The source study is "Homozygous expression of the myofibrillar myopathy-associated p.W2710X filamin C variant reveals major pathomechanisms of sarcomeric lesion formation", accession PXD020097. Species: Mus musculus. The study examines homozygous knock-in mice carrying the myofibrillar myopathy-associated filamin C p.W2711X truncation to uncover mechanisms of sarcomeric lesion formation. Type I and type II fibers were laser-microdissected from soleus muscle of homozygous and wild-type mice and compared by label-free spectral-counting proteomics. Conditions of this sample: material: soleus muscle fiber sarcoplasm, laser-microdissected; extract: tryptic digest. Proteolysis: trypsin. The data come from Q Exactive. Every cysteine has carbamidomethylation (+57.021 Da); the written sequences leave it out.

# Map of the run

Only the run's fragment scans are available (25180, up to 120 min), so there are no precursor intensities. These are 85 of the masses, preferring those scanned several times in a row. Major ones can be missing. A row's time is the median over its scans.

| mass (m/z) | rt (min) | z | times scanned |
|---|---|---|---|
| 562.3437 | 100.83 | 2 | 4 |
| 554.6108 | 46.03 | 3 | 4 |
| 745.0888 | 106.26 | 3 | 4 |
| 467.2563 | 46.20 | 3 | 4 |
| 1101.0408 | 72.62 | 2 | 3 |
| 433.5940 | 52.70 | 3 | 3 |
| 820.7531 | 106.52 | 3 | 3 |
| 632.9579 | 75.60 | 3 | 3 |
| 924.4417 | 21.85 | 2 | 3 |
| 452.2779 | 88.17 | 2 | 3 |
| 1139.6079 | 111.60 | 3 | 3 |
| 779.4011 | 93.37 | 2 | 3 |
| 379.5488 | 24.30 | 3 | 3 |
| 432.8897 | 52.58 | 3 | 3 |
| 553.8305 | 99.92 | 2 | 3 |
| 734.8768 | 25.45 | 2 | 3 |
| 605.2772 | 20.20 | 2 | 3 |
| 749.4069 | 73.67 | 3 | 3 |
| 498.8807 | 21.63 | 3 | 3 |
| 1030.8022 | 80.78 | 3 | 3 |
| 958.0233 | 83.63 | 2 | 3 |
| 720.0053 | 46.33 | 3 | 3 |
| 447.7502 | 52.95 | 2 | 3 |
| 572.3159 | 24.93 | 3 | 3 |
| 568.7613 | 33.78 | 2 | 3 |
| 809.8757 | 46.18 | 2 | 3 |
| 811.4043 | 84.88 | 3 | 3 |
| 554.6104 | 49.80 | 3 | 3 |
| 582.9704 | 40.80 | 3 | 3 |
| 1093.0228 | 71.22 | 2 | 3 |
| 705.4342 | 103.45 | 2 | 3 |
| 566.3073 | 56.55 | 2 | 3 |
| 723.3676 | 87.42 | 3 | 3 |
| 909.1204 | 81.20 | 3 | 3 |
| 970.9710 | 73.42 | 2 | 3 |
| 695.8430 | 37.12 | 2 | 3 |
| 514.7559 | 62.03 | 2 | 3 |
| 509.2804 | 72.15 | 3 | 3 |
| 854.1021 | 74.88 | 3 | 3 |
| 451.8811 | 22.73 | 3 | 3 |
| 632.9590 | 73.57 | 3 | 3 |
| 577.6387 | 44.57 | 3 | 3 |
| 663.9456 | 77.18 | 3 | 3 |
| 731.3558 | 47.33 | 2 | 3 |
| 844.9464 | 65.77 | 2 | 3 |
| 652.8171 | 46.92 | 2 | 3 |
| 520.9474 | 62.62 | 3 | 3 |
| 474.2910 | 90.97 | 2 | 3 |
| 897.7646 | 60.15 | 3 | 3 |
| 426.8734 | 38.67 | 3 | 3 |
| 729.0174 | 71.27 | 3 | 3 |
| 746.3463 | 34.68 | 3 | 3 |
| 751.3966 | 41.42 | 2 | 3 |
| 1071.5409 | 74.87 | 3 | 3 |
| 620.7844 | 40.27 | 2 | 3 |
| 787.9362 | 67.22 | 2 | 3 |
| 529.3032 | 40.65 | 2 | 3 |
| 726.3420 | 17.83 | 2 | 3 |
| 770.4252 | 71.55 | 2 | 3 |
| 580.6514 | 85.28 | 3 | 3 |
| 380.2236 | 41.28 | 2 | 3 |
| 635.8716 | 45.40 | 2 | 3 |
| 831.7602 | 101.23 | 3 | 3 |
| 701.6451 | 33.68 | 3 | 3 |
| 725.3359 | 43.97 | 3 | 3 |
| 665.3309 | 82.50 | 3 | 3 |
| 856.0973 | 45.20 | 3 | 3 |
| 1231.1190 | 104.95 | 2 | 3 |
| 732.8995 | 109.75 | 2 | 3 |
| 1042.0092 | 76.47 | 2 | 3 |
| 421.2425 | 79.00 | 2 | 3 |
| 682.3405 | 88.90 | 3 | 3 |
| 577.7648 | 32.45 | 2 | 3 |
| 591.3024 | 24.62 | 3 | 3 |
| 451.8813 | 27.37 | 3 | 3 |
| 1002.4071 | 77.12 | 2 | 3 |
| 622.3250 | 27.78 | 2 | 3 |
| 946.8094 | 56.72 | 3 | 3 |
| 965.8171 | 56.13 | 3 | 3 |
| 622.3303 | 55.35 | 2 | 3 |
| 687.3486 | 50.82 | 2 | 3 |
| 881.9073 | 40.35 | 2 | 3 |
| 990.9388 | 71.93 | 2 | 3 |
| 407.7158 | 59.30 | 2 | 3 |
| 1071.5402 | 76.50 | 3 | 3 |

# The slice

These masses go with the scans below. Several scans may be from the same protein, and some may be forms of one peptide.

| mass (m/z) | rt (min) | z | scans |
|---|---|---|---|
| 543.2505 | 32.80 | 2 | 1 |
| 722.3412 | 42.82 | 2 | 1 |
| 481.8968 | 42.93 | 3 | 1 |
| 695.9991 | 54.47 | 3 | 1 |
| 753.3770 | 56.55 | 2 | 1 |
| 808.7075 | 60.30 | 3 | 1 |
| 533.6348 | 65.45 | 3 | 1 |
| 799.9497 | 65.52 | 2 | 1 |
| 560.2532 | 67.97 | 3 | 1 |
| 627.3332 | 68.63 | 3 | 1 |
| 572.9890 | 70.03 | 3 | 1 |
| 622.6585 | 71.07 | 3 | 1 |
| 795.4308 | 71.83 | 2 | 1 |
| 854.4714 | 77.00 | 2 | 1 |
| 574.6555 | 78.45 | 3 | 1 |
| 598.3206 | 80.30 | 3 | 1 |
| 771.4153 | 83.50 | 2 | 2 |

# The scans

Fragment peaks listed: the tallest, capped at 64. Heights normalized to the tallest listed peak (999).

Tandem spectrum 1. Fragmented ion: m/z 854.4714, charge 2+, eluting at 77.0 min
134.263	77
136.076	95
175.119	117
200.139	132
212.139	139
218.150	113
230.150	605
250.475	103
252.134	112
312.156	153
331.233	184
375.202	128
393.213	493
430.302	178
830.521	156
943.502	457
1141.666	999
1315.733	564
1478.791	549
Assigned peaks: 136.076: Y immonium | 200.139: y2-H2O | 212.139: b2-H2O | 218.150: y2 | 230.150: b2 | 312.156: internal PVD | 331.233: y3 | 375.202: b3-H2O | 393.213: b3 | 430.302: y4 | 830.521: y8 | 1141.666: y11 | 1315.733: y13 | 1478.791: y14
Best hit: TKYSSPVDMLGVVLAK (90%)
Source protein: Nebulin (Neb, A0A571BF46)

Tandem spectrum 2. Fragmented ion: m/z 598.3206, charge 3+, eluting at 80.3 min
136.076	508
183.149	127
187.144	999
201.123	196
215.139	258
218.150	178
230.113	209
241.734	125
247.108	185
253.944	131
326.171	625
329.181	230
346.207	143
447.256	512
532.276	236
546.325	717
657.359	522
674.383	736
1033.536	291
Assigned peaks: 136.076: Y immonium | 187.144: a2 | 201.123: y2-NH3 | 215.139: b2 | 218.150: y2 | 230.113: internal TQ | 326.171: internal PLD | 329.181: y3-NH3 | 346.207: y3 | 447.256: y4 | 532.276: b5-H2O | 546.325: y5 | 657.359: y6-NH3 | 674.383: y6 | 1033.536: y9
Best hit: TIYTAPLDMIQVTQAK (90%)
Source protein: Nebulin (Neb, A0A571BF46)

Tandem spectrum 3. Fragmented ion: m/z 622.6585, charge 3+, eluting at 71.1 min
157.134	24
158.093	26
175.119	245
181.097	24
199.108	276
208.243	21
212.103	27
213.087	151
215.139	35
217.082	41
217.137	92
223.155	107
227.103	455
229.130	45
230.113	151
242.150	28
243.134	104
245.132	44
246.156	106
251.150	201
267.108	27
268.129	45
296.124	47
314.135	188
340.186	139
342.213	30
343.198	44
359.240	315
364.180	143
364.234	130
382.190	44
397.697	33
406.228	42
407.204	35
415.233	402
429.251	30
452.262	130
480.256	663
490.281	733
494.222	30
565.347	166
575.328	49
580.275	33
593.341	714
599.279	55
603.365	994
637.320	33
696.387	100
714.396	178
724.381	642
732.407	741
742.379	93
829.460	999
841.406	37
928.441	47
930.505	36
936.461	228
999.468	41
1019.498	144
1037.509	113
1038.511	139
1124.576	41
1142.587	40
Assigned peaks: 158.093: y1-NH3 | 175.119: y1 | 181.097: internal TP-H2O | 199.108: internal TP | 212.103: b2-H2O | 213.087: b2-NH3 | 215.139: internal EI-CO | 217.082: internal DT | 217.137: internal IM-CO | 223.155: internal IH-CO | 227.103: internal PE | 229.130: y2-NH3 | 230.113: b2 | 242.150: internal QI | 243.134: internal EI | 245.132: internal IM | 246.156: y2 | 251.150: internal IH | 296.124: internal PDT-H2O | 314.135: internal PDT | 340.186: internal PEI | 342.213: y3-NH3 | 343.198: b3 | 359.240: y3 | 364.234: internal IHI | 382.190: internal HIM | 406.228: y7-H2O^2 | 415.233: y7^2 | 429.251: internal IMLA | 452.262: a4 | 480.256: b4 | 490.281: y4 | 565.347: a5 | 575.328: b5-H2O | 593.341: b5 | 603.365: y5 | 637.320: y11^2 | 696.387: a6 | 714.396: y6-H2O | 724.381: b6 | 732.407: y6 | 829.460: y7 | 930.505: y8 | 936.461: b8 | 1019.498: b9-H2O | 1037.509: b9 | 1038.511: b9 iso1 | 1124.576: y10-H2O | 1142.587: y10
Best hit: TQIHIMPDTPEIMLAR (99%)
Source protein: Nebulin (Neb, A0A571BF46)

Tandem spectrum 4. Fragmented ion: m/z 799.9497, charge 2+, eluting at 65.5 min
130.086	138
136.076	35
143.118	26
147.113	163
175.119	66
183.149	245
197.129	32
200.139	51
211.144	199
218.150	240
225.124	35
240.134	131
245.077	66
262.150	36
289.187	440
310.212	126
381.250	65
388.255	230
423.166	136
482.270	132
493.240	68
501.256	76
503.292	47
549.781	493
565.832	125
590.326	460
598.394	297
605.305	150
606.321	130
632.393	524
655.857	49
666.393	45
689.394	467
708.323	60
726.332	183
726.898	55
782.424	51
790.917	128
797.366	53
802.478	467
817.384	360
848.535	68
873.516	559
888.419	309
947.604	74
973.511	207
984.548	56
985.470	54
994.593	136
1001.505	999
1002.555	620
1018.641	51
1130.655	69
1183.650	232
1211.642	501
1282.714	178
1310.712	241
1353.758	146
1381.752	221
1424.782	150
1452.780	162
Assigned peaks: 130.086: y1-NH3 | 136.076: Y immonium | 147.113: y1 | 183.149: internal IP-CO | 200.139: y2-H2O | 211.144: internal IP | 218.150: y2 | 289.187: y3 | 310.212: internal PIV | 381.250: internal PIVA | 388.255: y4 | 482.270: internal DLRP | 501.256: b9^2 | 549.781: b10^2 | 598.394: y6 | 605.305: b5 | 606.321: b11^2 | 632.393: y12^2 | 655.857: b12^2 | 726.898: b14^2 | 817.384: b7 | 888.419: b8 | 973.511: a9 | 994.593: y10 | 1001.505: b9 | 1183.650: a11 | 1211.642: b11 | 1282.714: a12 | 1310.712: b12 | 1353.758: a13 | 1381.752: b13 | 1424.782: a14 | 1452.780: b14
Best hit: GYDLRPDAIPIVAAK (99%)
Source protein: Nebulin (Neb, A0A571BF46)

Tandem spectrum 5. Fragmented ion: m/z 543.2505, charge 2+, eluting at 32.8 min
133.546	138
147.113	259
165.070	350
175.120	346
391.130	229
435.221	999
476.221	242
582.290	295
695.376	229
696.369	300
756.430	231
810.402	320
Assigned peaks: 147.113: y1 | 391.130: b3 | 435.221: y4 | 582.290: y5 | 695.376: y6 | 810.402: y7
Best hit: M(+15.99)QDLFSSNK (99%)
Source protein: Nebulin (Neb, A0A571BF46)

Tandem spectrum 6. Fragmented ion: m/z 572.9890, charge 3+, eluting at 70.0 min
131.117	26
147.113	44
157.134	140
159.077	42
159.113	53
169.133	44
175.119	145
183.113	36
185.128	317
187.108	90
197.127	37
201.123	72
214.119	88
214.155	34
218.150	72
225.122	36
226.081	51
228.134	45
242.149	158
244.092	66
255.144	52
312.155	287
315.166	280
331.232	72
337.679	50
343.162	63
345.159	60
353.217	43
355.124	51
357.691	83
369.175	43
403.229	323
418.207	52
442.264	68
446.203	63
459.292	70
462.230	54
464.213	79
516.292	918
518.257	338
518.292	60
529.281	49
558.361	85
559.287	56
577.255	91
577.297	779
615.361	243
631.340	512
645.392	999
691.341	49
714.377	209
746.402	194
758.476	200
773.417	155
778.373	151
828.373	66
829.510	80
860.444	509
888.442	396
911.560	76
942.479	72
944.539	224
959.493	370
Assigned peaks: 147.113: y1 | 201.123: y2-NH3 | 218.150: y2 | 312.155: internal PVD | 315.166: internal SVQ | 331.232: y3 | 337.679: b6^2 | 442.264: y4-NH3 | 446.203: b4-H2O | 459.292: y4 | 464.213: b4 | 558.361: y5 | 559.287: b5-H2O | 577.297: b5 | 645.392: y6 | 758.476: y7 | 773.417: b7 | 829.510: y8 | 860.444: a8 | 888.442: b8 | 944.539: y9
Best hit: KGYDLPVDAISVQLAK (99%)
Source protein: Nebulin (Neb, A0A571BF46)

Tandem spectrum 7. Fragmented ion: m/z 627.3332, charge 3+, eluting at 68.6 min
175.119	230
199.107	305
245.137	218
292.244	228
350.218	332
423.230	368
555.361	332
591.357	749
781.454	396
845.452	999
Assigned peaks: 175.119: y1 | 199.107: internal TP | 350.218: internal IHV | 423.230: y7^2 | 555.361: y5-CH4SO | 591.357: b5 | 781.454: y7-CH4SO | 845.452: y7
Best hit: IQIHVMPDTPEIM(+15.99)LAR (60%)
Source protein: Nebulin (Neb, A0A571BF46), if the peptide is right

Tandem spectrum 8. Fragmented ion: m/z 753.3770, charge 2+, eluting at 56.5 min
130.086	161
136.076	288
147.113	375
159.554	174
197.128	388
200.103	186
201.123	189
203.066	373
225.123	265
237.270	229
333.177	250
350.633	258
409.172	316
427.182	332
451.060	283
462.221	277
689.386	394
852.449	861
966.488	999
Assigned peaks: 130.086: y1-NH3 | 136.076: Y immonium | 147.113: y1 | 197.128: a2 | 201.123: internal LS | 203.066: internal SD | 225.123: b2 | 333.177: y3 | 409.172: b4-H2O | 427.182: b4 | 462.221: y4 | 689.386: y6 | 852.449: y7 | 966.488: y8
Best hit: (-17.03)-QLSDLNYKVEGEK (99%)
Source protein: Nebulin (Neb, A0A571BF46)

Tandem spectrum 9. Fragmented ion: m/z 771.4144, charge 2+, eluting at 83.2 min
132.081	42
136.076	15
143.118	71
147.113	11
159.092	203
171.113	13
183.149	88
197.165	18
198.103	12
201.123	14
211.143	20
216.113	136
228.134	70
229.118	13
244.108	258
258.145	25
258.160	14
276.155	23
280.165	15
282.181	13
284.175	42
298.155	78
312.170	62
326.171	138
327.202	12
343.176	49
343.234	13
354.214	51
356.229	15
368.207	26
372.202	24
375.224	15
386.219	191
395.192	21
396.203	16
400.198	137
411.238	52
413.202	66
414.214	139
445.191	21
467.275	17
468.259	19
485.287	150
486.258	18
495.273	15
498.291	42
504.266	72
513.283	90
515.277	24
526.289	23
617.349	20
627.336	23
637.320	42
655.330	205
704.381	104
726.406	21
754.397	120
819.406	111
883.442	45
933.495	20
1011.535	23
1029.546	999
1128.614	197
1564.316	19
Assigned peaks: 143.118: a2 | 147.113: y1 | 159.092: W immonium | 171.113: b2 | 183.149: internal PI-CO | 201.123: internal SL | 211.143: internal PI | 216.113: internal GW-CO | 228.134: b3 | 229.118: internal ID | 244.108: internal GW | 258.145: y2-H2O | 276.155: y2 | 326.171: internal PID | 343.176: internal GWV | 375.224: y3 | 386.219: a4 | 396.203: b4-H2O | 413.202: internal PIDS | 414.214: b4 | 445.191: internal DSLE | 485.287: a5 | 486.258: y4-H2O | 495.273: b5-H2O | 504.266: y4 | 513.283: b5 | 515.277: y9^2 | 526.289: internal PIDSL | 617.349: y5 | 655.330: internal PIDSLE | 704.381: y6 | 819.406: y7 | 1011.535: y9-H2O | 1029.546: y9 | 1128.614: y10
Best hit: GIGWVPIDSLEVEK (99%)
Source protein: Nebulin (Neb, A0A571BF46)

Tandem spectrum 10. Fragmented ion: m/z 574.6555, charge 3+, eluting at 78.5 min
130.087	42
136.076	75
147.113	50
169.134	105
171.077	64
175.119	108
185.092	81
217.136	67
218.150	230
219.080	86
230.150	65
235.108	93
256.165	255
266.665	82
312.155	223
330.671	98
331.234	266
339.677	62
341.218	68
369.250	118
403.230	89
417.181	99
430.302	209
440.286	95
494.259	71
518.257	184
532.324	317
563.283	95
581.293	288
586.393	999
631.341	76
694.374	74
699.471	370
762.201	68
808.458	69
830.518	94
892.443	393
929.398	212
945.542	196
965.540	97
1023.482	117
Assigned peaks: 130.087: y1-NH3 | 136.076: Y immonium | 147.113: y1 | 185.092: internal SP | 218.150: y2 | 230.150: b2 | 256.165: internal GVV | 312.155: internal PVD | 330.671: b6-H2O^2 | 331.234: y3 | 339.677: b6^2 | 369.250: internal LGVV | 417.181: internal DMLG | 430.302: y4 | 494.259: b4 | 563.283: b5-H2O | 581.293: b5 | 586.393: y6 | 699.471: y7 | 830.518: y8 | 892.443: b8 | 945.542: y9 | 1023.482: b9
Best hit: TKYTSPVDMLGVVLAK (99%)
Source protein: Nebulin (Neb, A0A571BF46)

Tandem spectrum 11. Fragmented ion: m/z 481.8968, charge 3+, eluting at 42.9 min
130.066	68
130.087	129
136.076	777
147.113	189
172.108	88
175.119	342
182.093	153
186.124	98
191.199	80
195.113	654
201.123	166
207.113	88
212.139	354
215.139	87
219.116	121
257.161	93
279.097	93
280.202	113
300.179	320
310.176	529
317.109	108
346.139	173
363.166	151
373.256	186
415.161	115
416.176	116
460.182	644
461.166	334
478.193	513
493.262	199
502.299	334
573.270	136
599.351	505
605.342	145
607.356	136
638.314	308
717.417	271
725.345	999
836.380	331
Assigned peaks: 130.087: y1-NH3 | 136.076: Y immonium | 147.113: y1 | 172.108: a2 | 182.093: b2-H2O | 279.097: internal YD | 310.176: y2 | 317.109: internal SDN | 346.139: b3-NH3 | 363.166: b3 | 416.176: internal SDNV | 460.182: b4-H2O | 461.166: b4-NH3 | 478.193: b4 | 573.270: b5-H2O | 638.314: y5 | 725.345: y6 | 836.380: y7-NH3
Best hit: QAYDLQSDNVYK (99%)
Source protein: Nebulin (Neb, A0A571BF46)

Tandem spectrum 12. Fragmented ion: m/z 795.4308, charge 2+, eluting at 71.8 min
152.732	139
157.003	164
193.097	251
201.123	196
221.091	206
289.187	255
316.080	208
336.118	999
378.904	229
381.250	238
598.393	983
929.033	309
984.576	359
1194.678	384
Assigned peaks: 193.097: a2 | 201.123: y2-NH3 | 221.091: b2 | 289.187: y3 | 336.118: b3 | 381.250: internal PIVA | 598.393: y6 | 984.576: y10
Best hit: GYDLRSDAIPIVAAK via the M+1 peak (65%)
Source protein: Nebulin (Neb, A0A571BF46), if the peptide is right

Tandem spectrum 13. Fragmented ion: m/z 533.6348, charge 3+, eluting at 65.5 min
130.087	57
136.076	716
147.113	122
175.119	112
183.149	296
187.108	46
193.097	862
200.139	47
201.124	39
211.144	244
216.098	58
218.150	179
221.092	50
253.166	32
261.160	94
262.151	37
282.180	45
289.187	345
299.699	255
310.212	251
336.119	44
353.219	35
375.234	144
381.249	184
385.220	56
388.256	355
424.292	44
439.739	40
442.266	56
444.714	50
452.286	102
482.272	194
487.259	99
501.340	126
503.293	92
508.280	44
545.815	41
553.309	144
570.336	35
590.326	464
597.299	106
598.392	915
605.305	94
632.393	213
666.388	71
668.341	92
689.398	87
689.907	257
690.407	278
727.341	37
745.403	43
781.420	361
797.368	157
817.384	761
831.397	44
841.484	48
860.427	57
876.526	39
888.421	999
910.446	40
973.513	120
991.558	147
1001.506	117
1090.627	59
Same neutral mass as scan 4, at another charge and at about the same time. Shared peaks include scan 4's b8, b9, y1, y2, y3, y4, y6 and y12^2.
Assigned peaks: 130.087: y1-NH3 | 136.076: Y immonium | 147.113: y1 | 183.149: internal IP-CO | 193.097: a2 | 200.139: y2-H2O | 201.124: y2-NH3 | 211.144: internal IP | 218.150: y2 | 221.092: b2 | 282.180: internal AIP | 289.187: y3 | 299.699: y6^2 | 310.212: internal PIV | 336.119: b3 | 381.249: internal PIVA | 385.220: internal DLR | 388.256: y4 | 444.714: b8^2 | 452.286: internal PIVAA | 482.272: internal DLRP | 501.340: y5 | 598.392: y6 | 605.305: b5 | 632.393: y12^2 | 689.907: y13^2 | 690.407: y13^2 iso1 | 817.384: b7 | 860.427: a8 | 888.421: b8 | 973.513: a9 | 1001.506: b9
Best hit: GYDLRPDAIPIVAAK (99%)
Source protein: Nebulin (Neb, A0A571BF46)

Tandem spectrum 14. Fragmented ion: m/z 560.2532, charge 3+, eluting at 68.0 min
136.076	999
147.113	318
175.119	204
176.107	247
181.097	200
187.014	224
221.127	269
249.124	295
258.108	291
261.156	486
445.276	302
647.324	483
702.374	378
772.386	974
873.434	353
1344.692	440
Assigned peaks: 136.076: Y immonium | 147.113: y1 | 221.127: a2 | 249.124: b2 | 258.108: internal EQ | 261.156: y2 | 445.276: y4 | 702.374: y6
Best hit: FTYSMDTMEQALNK (90%)
Source protein: Nebulin (Neb, A0A571BF46)

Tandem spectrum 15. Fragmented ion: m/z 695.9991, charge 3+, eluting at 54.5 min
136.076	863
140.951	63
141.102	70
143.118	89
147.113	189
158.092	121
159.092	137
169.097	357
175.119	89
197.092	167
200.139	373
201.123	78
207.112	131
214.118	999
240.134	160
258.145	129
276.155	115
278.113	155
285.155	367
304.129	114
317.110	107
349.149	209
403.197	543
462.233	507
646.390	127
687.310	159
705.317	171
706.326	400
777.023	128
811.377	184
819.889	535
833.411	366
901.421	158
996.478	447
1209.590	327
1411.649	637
Assigned peaks: 136.076: Y immonium | 147.113: y1 | 159.092: W immonium | 197.092: b2-NH3 | 201.123: internal LS | 214.118: b2 | 258.145: y2-H2O | 276.155: y2 | 278.113: internal YN | 285.155: b3 | 317.110: internal SDN | 349.149: internal NAY | 462.233: y3 | 687.310: y5-H2O | 705.317: y5 | 706.326: y11^2 | 811.377: y13-NH3^2 | 819.889: y13^2 | 833.411: y6 | 901.421: y14^2 | 996.478: y7 | 1209.590: y9 | 1411.649: y11
Best hit: VNAYNLSDNVYKQDWEK (99%)
Source protein: Nebulin (Neb, A0A571BF46)

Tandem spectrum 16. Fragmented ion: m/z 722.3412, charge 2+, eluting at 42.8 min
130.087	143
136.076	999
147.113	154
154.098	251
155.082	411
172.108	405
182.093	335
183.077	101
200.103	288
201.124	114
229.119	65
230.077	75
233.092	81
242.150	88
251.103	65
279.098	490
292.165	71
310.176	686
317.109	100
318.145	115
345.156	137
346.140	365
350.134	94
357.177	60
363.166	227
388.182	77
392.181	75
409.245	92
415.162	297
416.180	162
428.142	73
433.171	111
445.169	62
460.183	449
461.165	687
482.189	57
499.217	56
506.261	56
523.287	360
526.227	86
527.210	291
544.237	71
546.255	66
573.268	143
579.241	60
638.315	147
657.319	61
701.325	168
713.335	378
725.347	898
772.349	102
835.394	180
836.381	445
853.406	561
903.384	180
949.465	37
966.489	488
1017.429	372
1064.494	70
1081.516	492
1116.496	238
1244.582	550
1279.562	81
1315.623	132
The same neutral mass as scan 11, in a different charge state and at about the same time. Recurring here: that scan's b3, y1, y2, y5 and y6.
Assigned peaks: 130.087: y1-NH3 | 136.076: Y immonium | 147.113: y1 | 172.108: a2 | 182.093: b2-H2O | 183.077: b2-NH3 | 200.103: b2 | 201.124: internal DL-CO | 229.119: internal DL | 230.077: internal DN | 242.150: internal LQ | 251.103: internal YD-CO | 279.098: internal YD | 292.165: y2-H2O | 310.176: y2 | 317.109: internal SDN | 345.156: b3-H2O | 346.140: b3-NH3 | 350.134: internal AYD | 357.177: internal DLQ | 363.166: b3 | 392.181: internal YDL | 409.245: y3 | 416.180: internal SDNV | 445.169: internal QSDN | 460.183: b4-H2O | 461.165: b4-NH3 | 506.261: y4-NH3 | 523.287: y4 | 573.268: b5-H2O | 638.315: y5 | 701.325: b6-H2O | 713.335: prec-H2O^2 | 725.347: y6 | 835.394: y7-H2O | 836.381: y7-NH3 | 853.406: y7 | 903.384: b8-H2O | 949.465: y8-NH3 | 966.489: y8 | 1017.429: b9-H2O | 1064.494: y9-NH3 | 1081.516: y9 | 1116.496: b10-H2O | 1244.582: y10 | 1279.562: b11-H2O | 1315.623: y11
Best hit: QAYDLQSDNVYK (99%)
Source protein: Nebulin (Neb, A0A571BF46)

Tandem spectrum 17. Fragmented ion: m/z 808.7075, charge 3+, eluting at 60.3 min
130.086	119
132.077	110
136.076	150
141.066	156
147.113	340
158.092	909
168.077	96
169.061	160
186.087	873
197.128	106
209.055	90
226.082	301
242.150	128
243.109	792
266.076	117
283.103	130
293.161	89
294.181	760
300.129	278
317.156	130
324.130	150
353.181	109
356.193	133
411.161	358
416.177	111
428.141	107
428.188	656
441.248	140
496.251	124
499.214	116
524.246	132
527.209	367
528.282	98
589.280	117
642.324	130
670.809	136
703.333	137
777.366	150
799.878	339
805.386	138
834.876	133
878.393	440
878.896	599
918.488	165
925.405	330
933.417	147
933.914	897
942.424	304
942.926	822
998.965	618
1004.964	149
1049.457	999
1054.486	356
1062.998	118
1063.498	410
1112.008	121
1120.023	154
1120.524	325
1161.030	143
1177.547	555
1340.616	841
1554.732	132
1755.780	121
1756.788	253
Assigned peaks: 130.086: y1-NH3 | 136.076: Y immonium | 147.113: y1 | 158.092: a2 | 168.077: b2-H2O | 169.061: b2-NH3 | 186.087: b2 | 242.150: internal QI | 243.109: internal NQ | 283.103: b3-NH3 | 294.181: y2 | 300.129: b3 | 356.193: internal NQI | 411.161: b4-NH3 | 416.177: internal SDNV | 428.188: b4 | 441.248: y3 | 524.246: b5-NH3 | 528.282: y4 | 589.280: y9^2 | 642.324: y5 | 670.809: y10^2 | 777.366: y12^2 | 805.386: y6 | 834.876: y13^2 | 878.393: y14^2 | 878.896: y14^2 iso1 | 933.417: y15-H2O^2 | 933.914: y15-NH3^2 | 942.424: y15^2 | 998.965: y16^2 | 1049.457: y8 | 1054.486: y17-NH3^2 | 1062.998: y17^2 | 1120.023: y18^2 | 1120.524: y18^2 iso1 | 1177.547: y9 | 1340.616: y10 | 1755.780: y14 | 1756.788: y14 iso1
Best hit: NANQIQSDNVYKDEYNSFFK (99%)
Source protein: Nebulin (Neb, A0A571BF46)

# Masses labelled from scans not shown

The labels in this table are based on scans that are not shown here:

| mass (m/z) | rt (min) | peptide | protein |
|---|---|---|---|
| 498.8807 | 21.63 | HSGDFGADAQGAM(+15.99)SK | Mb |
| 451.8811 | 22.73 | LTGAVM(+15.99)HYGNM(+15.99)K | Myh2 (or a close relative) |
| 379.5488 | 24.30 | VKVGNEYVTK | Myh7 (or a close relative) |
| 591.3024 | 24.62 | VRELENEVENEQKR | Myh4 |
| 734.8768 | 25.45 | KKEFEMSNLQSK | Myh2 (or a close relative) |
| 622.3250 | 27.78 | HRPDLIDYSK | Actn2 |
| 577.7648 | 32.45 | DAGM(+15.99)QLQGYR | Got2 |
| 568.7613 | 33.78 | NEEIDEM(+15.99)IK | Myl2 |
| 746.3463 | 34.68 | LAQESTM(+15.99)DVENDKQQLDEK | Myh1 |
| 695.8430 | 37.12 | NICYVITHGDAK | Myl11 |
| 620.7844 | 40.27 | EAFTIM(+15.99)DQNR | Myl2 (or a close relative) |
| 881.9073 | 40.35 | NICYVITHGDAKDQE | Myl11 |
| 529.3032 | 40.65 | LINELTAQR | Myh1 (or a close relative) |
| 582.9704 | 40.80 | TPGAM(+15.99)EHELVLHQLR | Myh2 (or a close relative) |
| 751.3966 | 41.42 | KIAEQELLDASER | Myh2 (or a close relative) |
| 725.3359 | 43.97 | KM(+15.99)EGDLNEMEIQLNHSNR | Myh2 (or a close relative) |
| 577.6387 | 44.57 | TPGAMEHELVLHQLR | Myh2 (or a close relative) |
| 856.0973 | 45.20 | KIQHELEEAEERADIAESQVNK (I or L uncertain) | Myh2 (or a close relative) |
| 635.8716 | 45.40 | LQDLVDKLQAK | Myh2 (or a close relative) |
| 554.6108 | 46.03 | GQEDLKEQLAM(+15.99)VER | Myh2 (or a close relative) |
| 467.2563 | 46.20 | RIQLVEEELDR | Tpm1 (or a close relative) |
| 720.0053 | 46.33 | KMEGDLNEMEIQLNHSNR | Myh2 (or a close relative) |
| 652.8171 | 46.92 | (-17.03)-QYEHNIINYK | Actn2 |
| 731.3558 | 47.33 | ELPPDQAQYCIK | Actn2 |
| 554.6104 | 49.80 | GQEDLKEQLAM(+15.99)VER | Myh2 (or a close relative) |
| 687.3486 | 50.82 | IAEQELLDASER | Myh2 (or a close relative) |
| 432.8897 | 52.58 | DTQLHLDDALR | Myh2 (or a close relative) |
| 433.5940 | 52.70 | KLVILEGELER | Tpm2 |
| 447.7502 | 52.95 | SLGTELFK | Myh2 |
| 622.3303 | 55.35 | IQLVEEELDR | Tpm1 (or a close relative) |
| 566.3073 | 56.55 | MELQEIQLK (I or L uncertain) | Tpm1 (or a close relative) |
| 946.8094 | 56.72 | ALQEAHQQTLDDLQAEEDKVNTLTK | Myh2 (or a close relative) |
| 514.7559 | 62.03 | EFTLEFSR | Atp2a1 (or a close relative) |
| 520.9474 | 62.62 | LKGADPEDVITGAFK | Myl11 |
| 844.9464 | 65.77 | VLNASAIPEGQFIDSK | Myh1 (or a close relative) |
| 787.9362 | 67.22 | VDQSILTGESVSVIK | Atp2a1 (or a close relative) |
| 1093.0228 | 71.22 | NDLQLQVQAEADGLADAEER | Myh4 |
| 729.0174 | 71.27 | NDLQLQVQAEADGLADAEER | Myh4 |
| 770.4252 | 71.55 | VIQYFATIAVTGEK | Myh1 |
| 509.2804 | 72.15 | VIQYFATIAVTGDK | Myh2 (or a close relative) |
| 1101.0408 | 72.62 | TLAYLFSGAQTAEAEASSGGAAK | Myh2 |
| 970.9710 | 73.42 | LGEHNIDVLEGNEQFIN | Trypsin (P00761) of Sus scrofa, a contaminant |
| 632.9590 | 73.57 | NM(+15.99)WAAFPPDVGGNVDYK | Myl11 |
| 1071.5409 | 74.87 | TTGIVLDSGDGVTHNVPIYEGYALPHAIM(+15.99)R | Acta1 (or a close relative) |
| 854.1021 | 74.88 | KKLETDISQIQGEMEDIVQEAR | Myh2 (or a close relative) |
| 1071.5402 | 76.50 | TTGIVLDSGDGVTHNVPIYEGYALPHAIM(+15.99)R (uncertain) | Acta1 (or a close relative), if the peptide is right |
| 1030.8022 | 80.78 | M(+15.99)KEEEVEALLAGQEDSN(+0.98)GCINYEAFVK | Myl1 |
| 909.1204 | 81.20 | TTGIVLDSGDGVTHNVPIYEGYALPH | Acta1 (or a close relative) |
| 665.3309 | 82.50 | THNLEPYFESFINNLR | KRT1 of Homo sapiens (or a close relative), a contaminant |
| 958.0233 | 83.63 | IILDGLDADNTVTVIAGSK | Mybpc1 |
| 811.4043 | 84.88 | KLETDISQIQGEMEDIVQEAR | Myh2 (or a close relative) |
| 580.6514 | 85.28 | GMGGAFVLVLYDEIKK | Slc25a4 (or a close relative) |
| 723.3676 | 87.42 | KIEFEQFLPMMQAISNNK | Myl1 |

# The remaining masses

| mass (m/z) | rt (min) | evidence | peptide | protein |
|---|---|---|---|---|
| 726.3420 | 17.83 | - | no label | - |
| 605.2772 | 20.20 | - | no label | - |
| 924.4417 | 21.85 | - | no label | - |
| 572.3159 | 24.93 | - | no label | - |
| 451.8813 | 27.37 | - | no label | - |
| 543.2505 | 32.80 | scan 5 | M(+15.99)QDLFSSNK | Neb |
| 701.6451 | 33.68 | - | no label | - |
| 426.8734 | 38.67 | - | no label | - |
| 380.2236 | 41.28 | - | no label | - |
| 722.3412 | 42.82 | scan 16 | QAYDLQSDNVYK | Neb |
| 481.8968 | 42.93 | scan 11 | QAYDLQSDNVYK | Neb |
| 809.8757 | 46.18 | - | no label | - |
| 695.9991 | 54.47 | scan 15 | VNAYNLSDNVYKQDWEK | Neb |
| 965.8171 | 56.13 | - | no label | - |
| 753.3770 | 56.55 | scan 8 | (-17.03)-QLSDLNYKVEGEK | Neb |
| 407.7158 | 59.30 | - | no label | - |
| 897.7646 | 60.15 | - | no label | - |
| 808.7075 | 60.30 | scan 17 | NANQIQSDNVYKDEYNSFFK | Neb |
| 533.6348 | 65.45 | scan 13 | GYDLRPDAIPIVAAK | Neb |
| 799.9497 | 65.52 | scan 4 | GYDLRPDAIPIVAAK | Neb |
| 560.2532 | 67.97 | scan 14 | FTYSMDTMEQALNK | Neb |
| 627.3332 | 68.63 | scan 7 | IQIHVMPDTPEIM(+15.99)LAR (uncertain) | Neb, if the peptide is right |
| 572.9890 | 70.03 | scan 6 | KGYDLPVDAISVQLAK | Neb |
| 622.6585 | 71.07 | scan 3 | TQIHIMPDTPEIMLAR | Neb |
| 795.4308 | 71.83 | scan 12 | GYDLRSDAIPIVAAK via the M+1 peak (uncertain) | Neb, if the peptide is right |
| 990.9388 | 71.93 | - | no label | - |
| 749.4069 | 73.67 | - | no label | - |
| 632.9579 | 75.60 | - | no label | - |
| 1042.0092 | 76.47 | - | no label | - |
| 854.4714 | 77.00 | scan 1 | TKYSSPVDMLGVVLAK | Neb |
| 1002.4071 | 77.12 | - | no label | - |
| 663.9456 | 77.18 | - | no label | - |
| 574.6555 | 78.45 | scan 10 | TKYTSPVDMLGVVLAK | Neb |
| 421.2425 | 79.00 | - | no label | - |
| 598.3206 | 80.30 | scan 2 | TIYTAPLDMIQVTQAK | Neb |
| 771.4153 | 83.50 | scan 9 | GIGWVPIDSLEVEK | Neb |
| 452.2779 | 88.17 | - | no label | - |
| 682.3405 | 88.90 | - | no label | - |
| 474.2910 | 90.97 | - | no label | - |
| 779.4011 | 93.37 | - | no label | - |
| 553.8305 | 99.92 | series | probably a PEG-type polymer or detergent, one of a series with steps of C2H4O | - |
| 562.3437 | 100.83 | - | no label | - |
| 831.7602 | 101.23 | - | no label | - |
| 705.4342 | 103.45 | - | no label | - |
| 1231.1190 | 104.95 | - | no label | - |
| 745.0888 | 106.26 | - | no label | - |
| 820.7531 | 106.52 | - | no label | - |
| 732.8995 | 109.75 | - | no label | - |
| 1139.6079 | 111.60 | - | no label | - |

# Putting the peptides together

- Scans 1, 2, 3, 4, 5, 6, 8, 9, 10, 11, 13, 14, 15, 16 and 17: 13 peptides of Nebulin (Neb, A0A571BF46). These scans cover residues 87-95, 546-562, 886-901, 1421-1440, 1494-1506, 1546-1560, 1685-1698, 1720-1733, 2277-2292, 2350-2365, 2593-2608, 2640-2651 and 2970-2985 of its 7488 residues. Scans 7 and 12 may belong here too.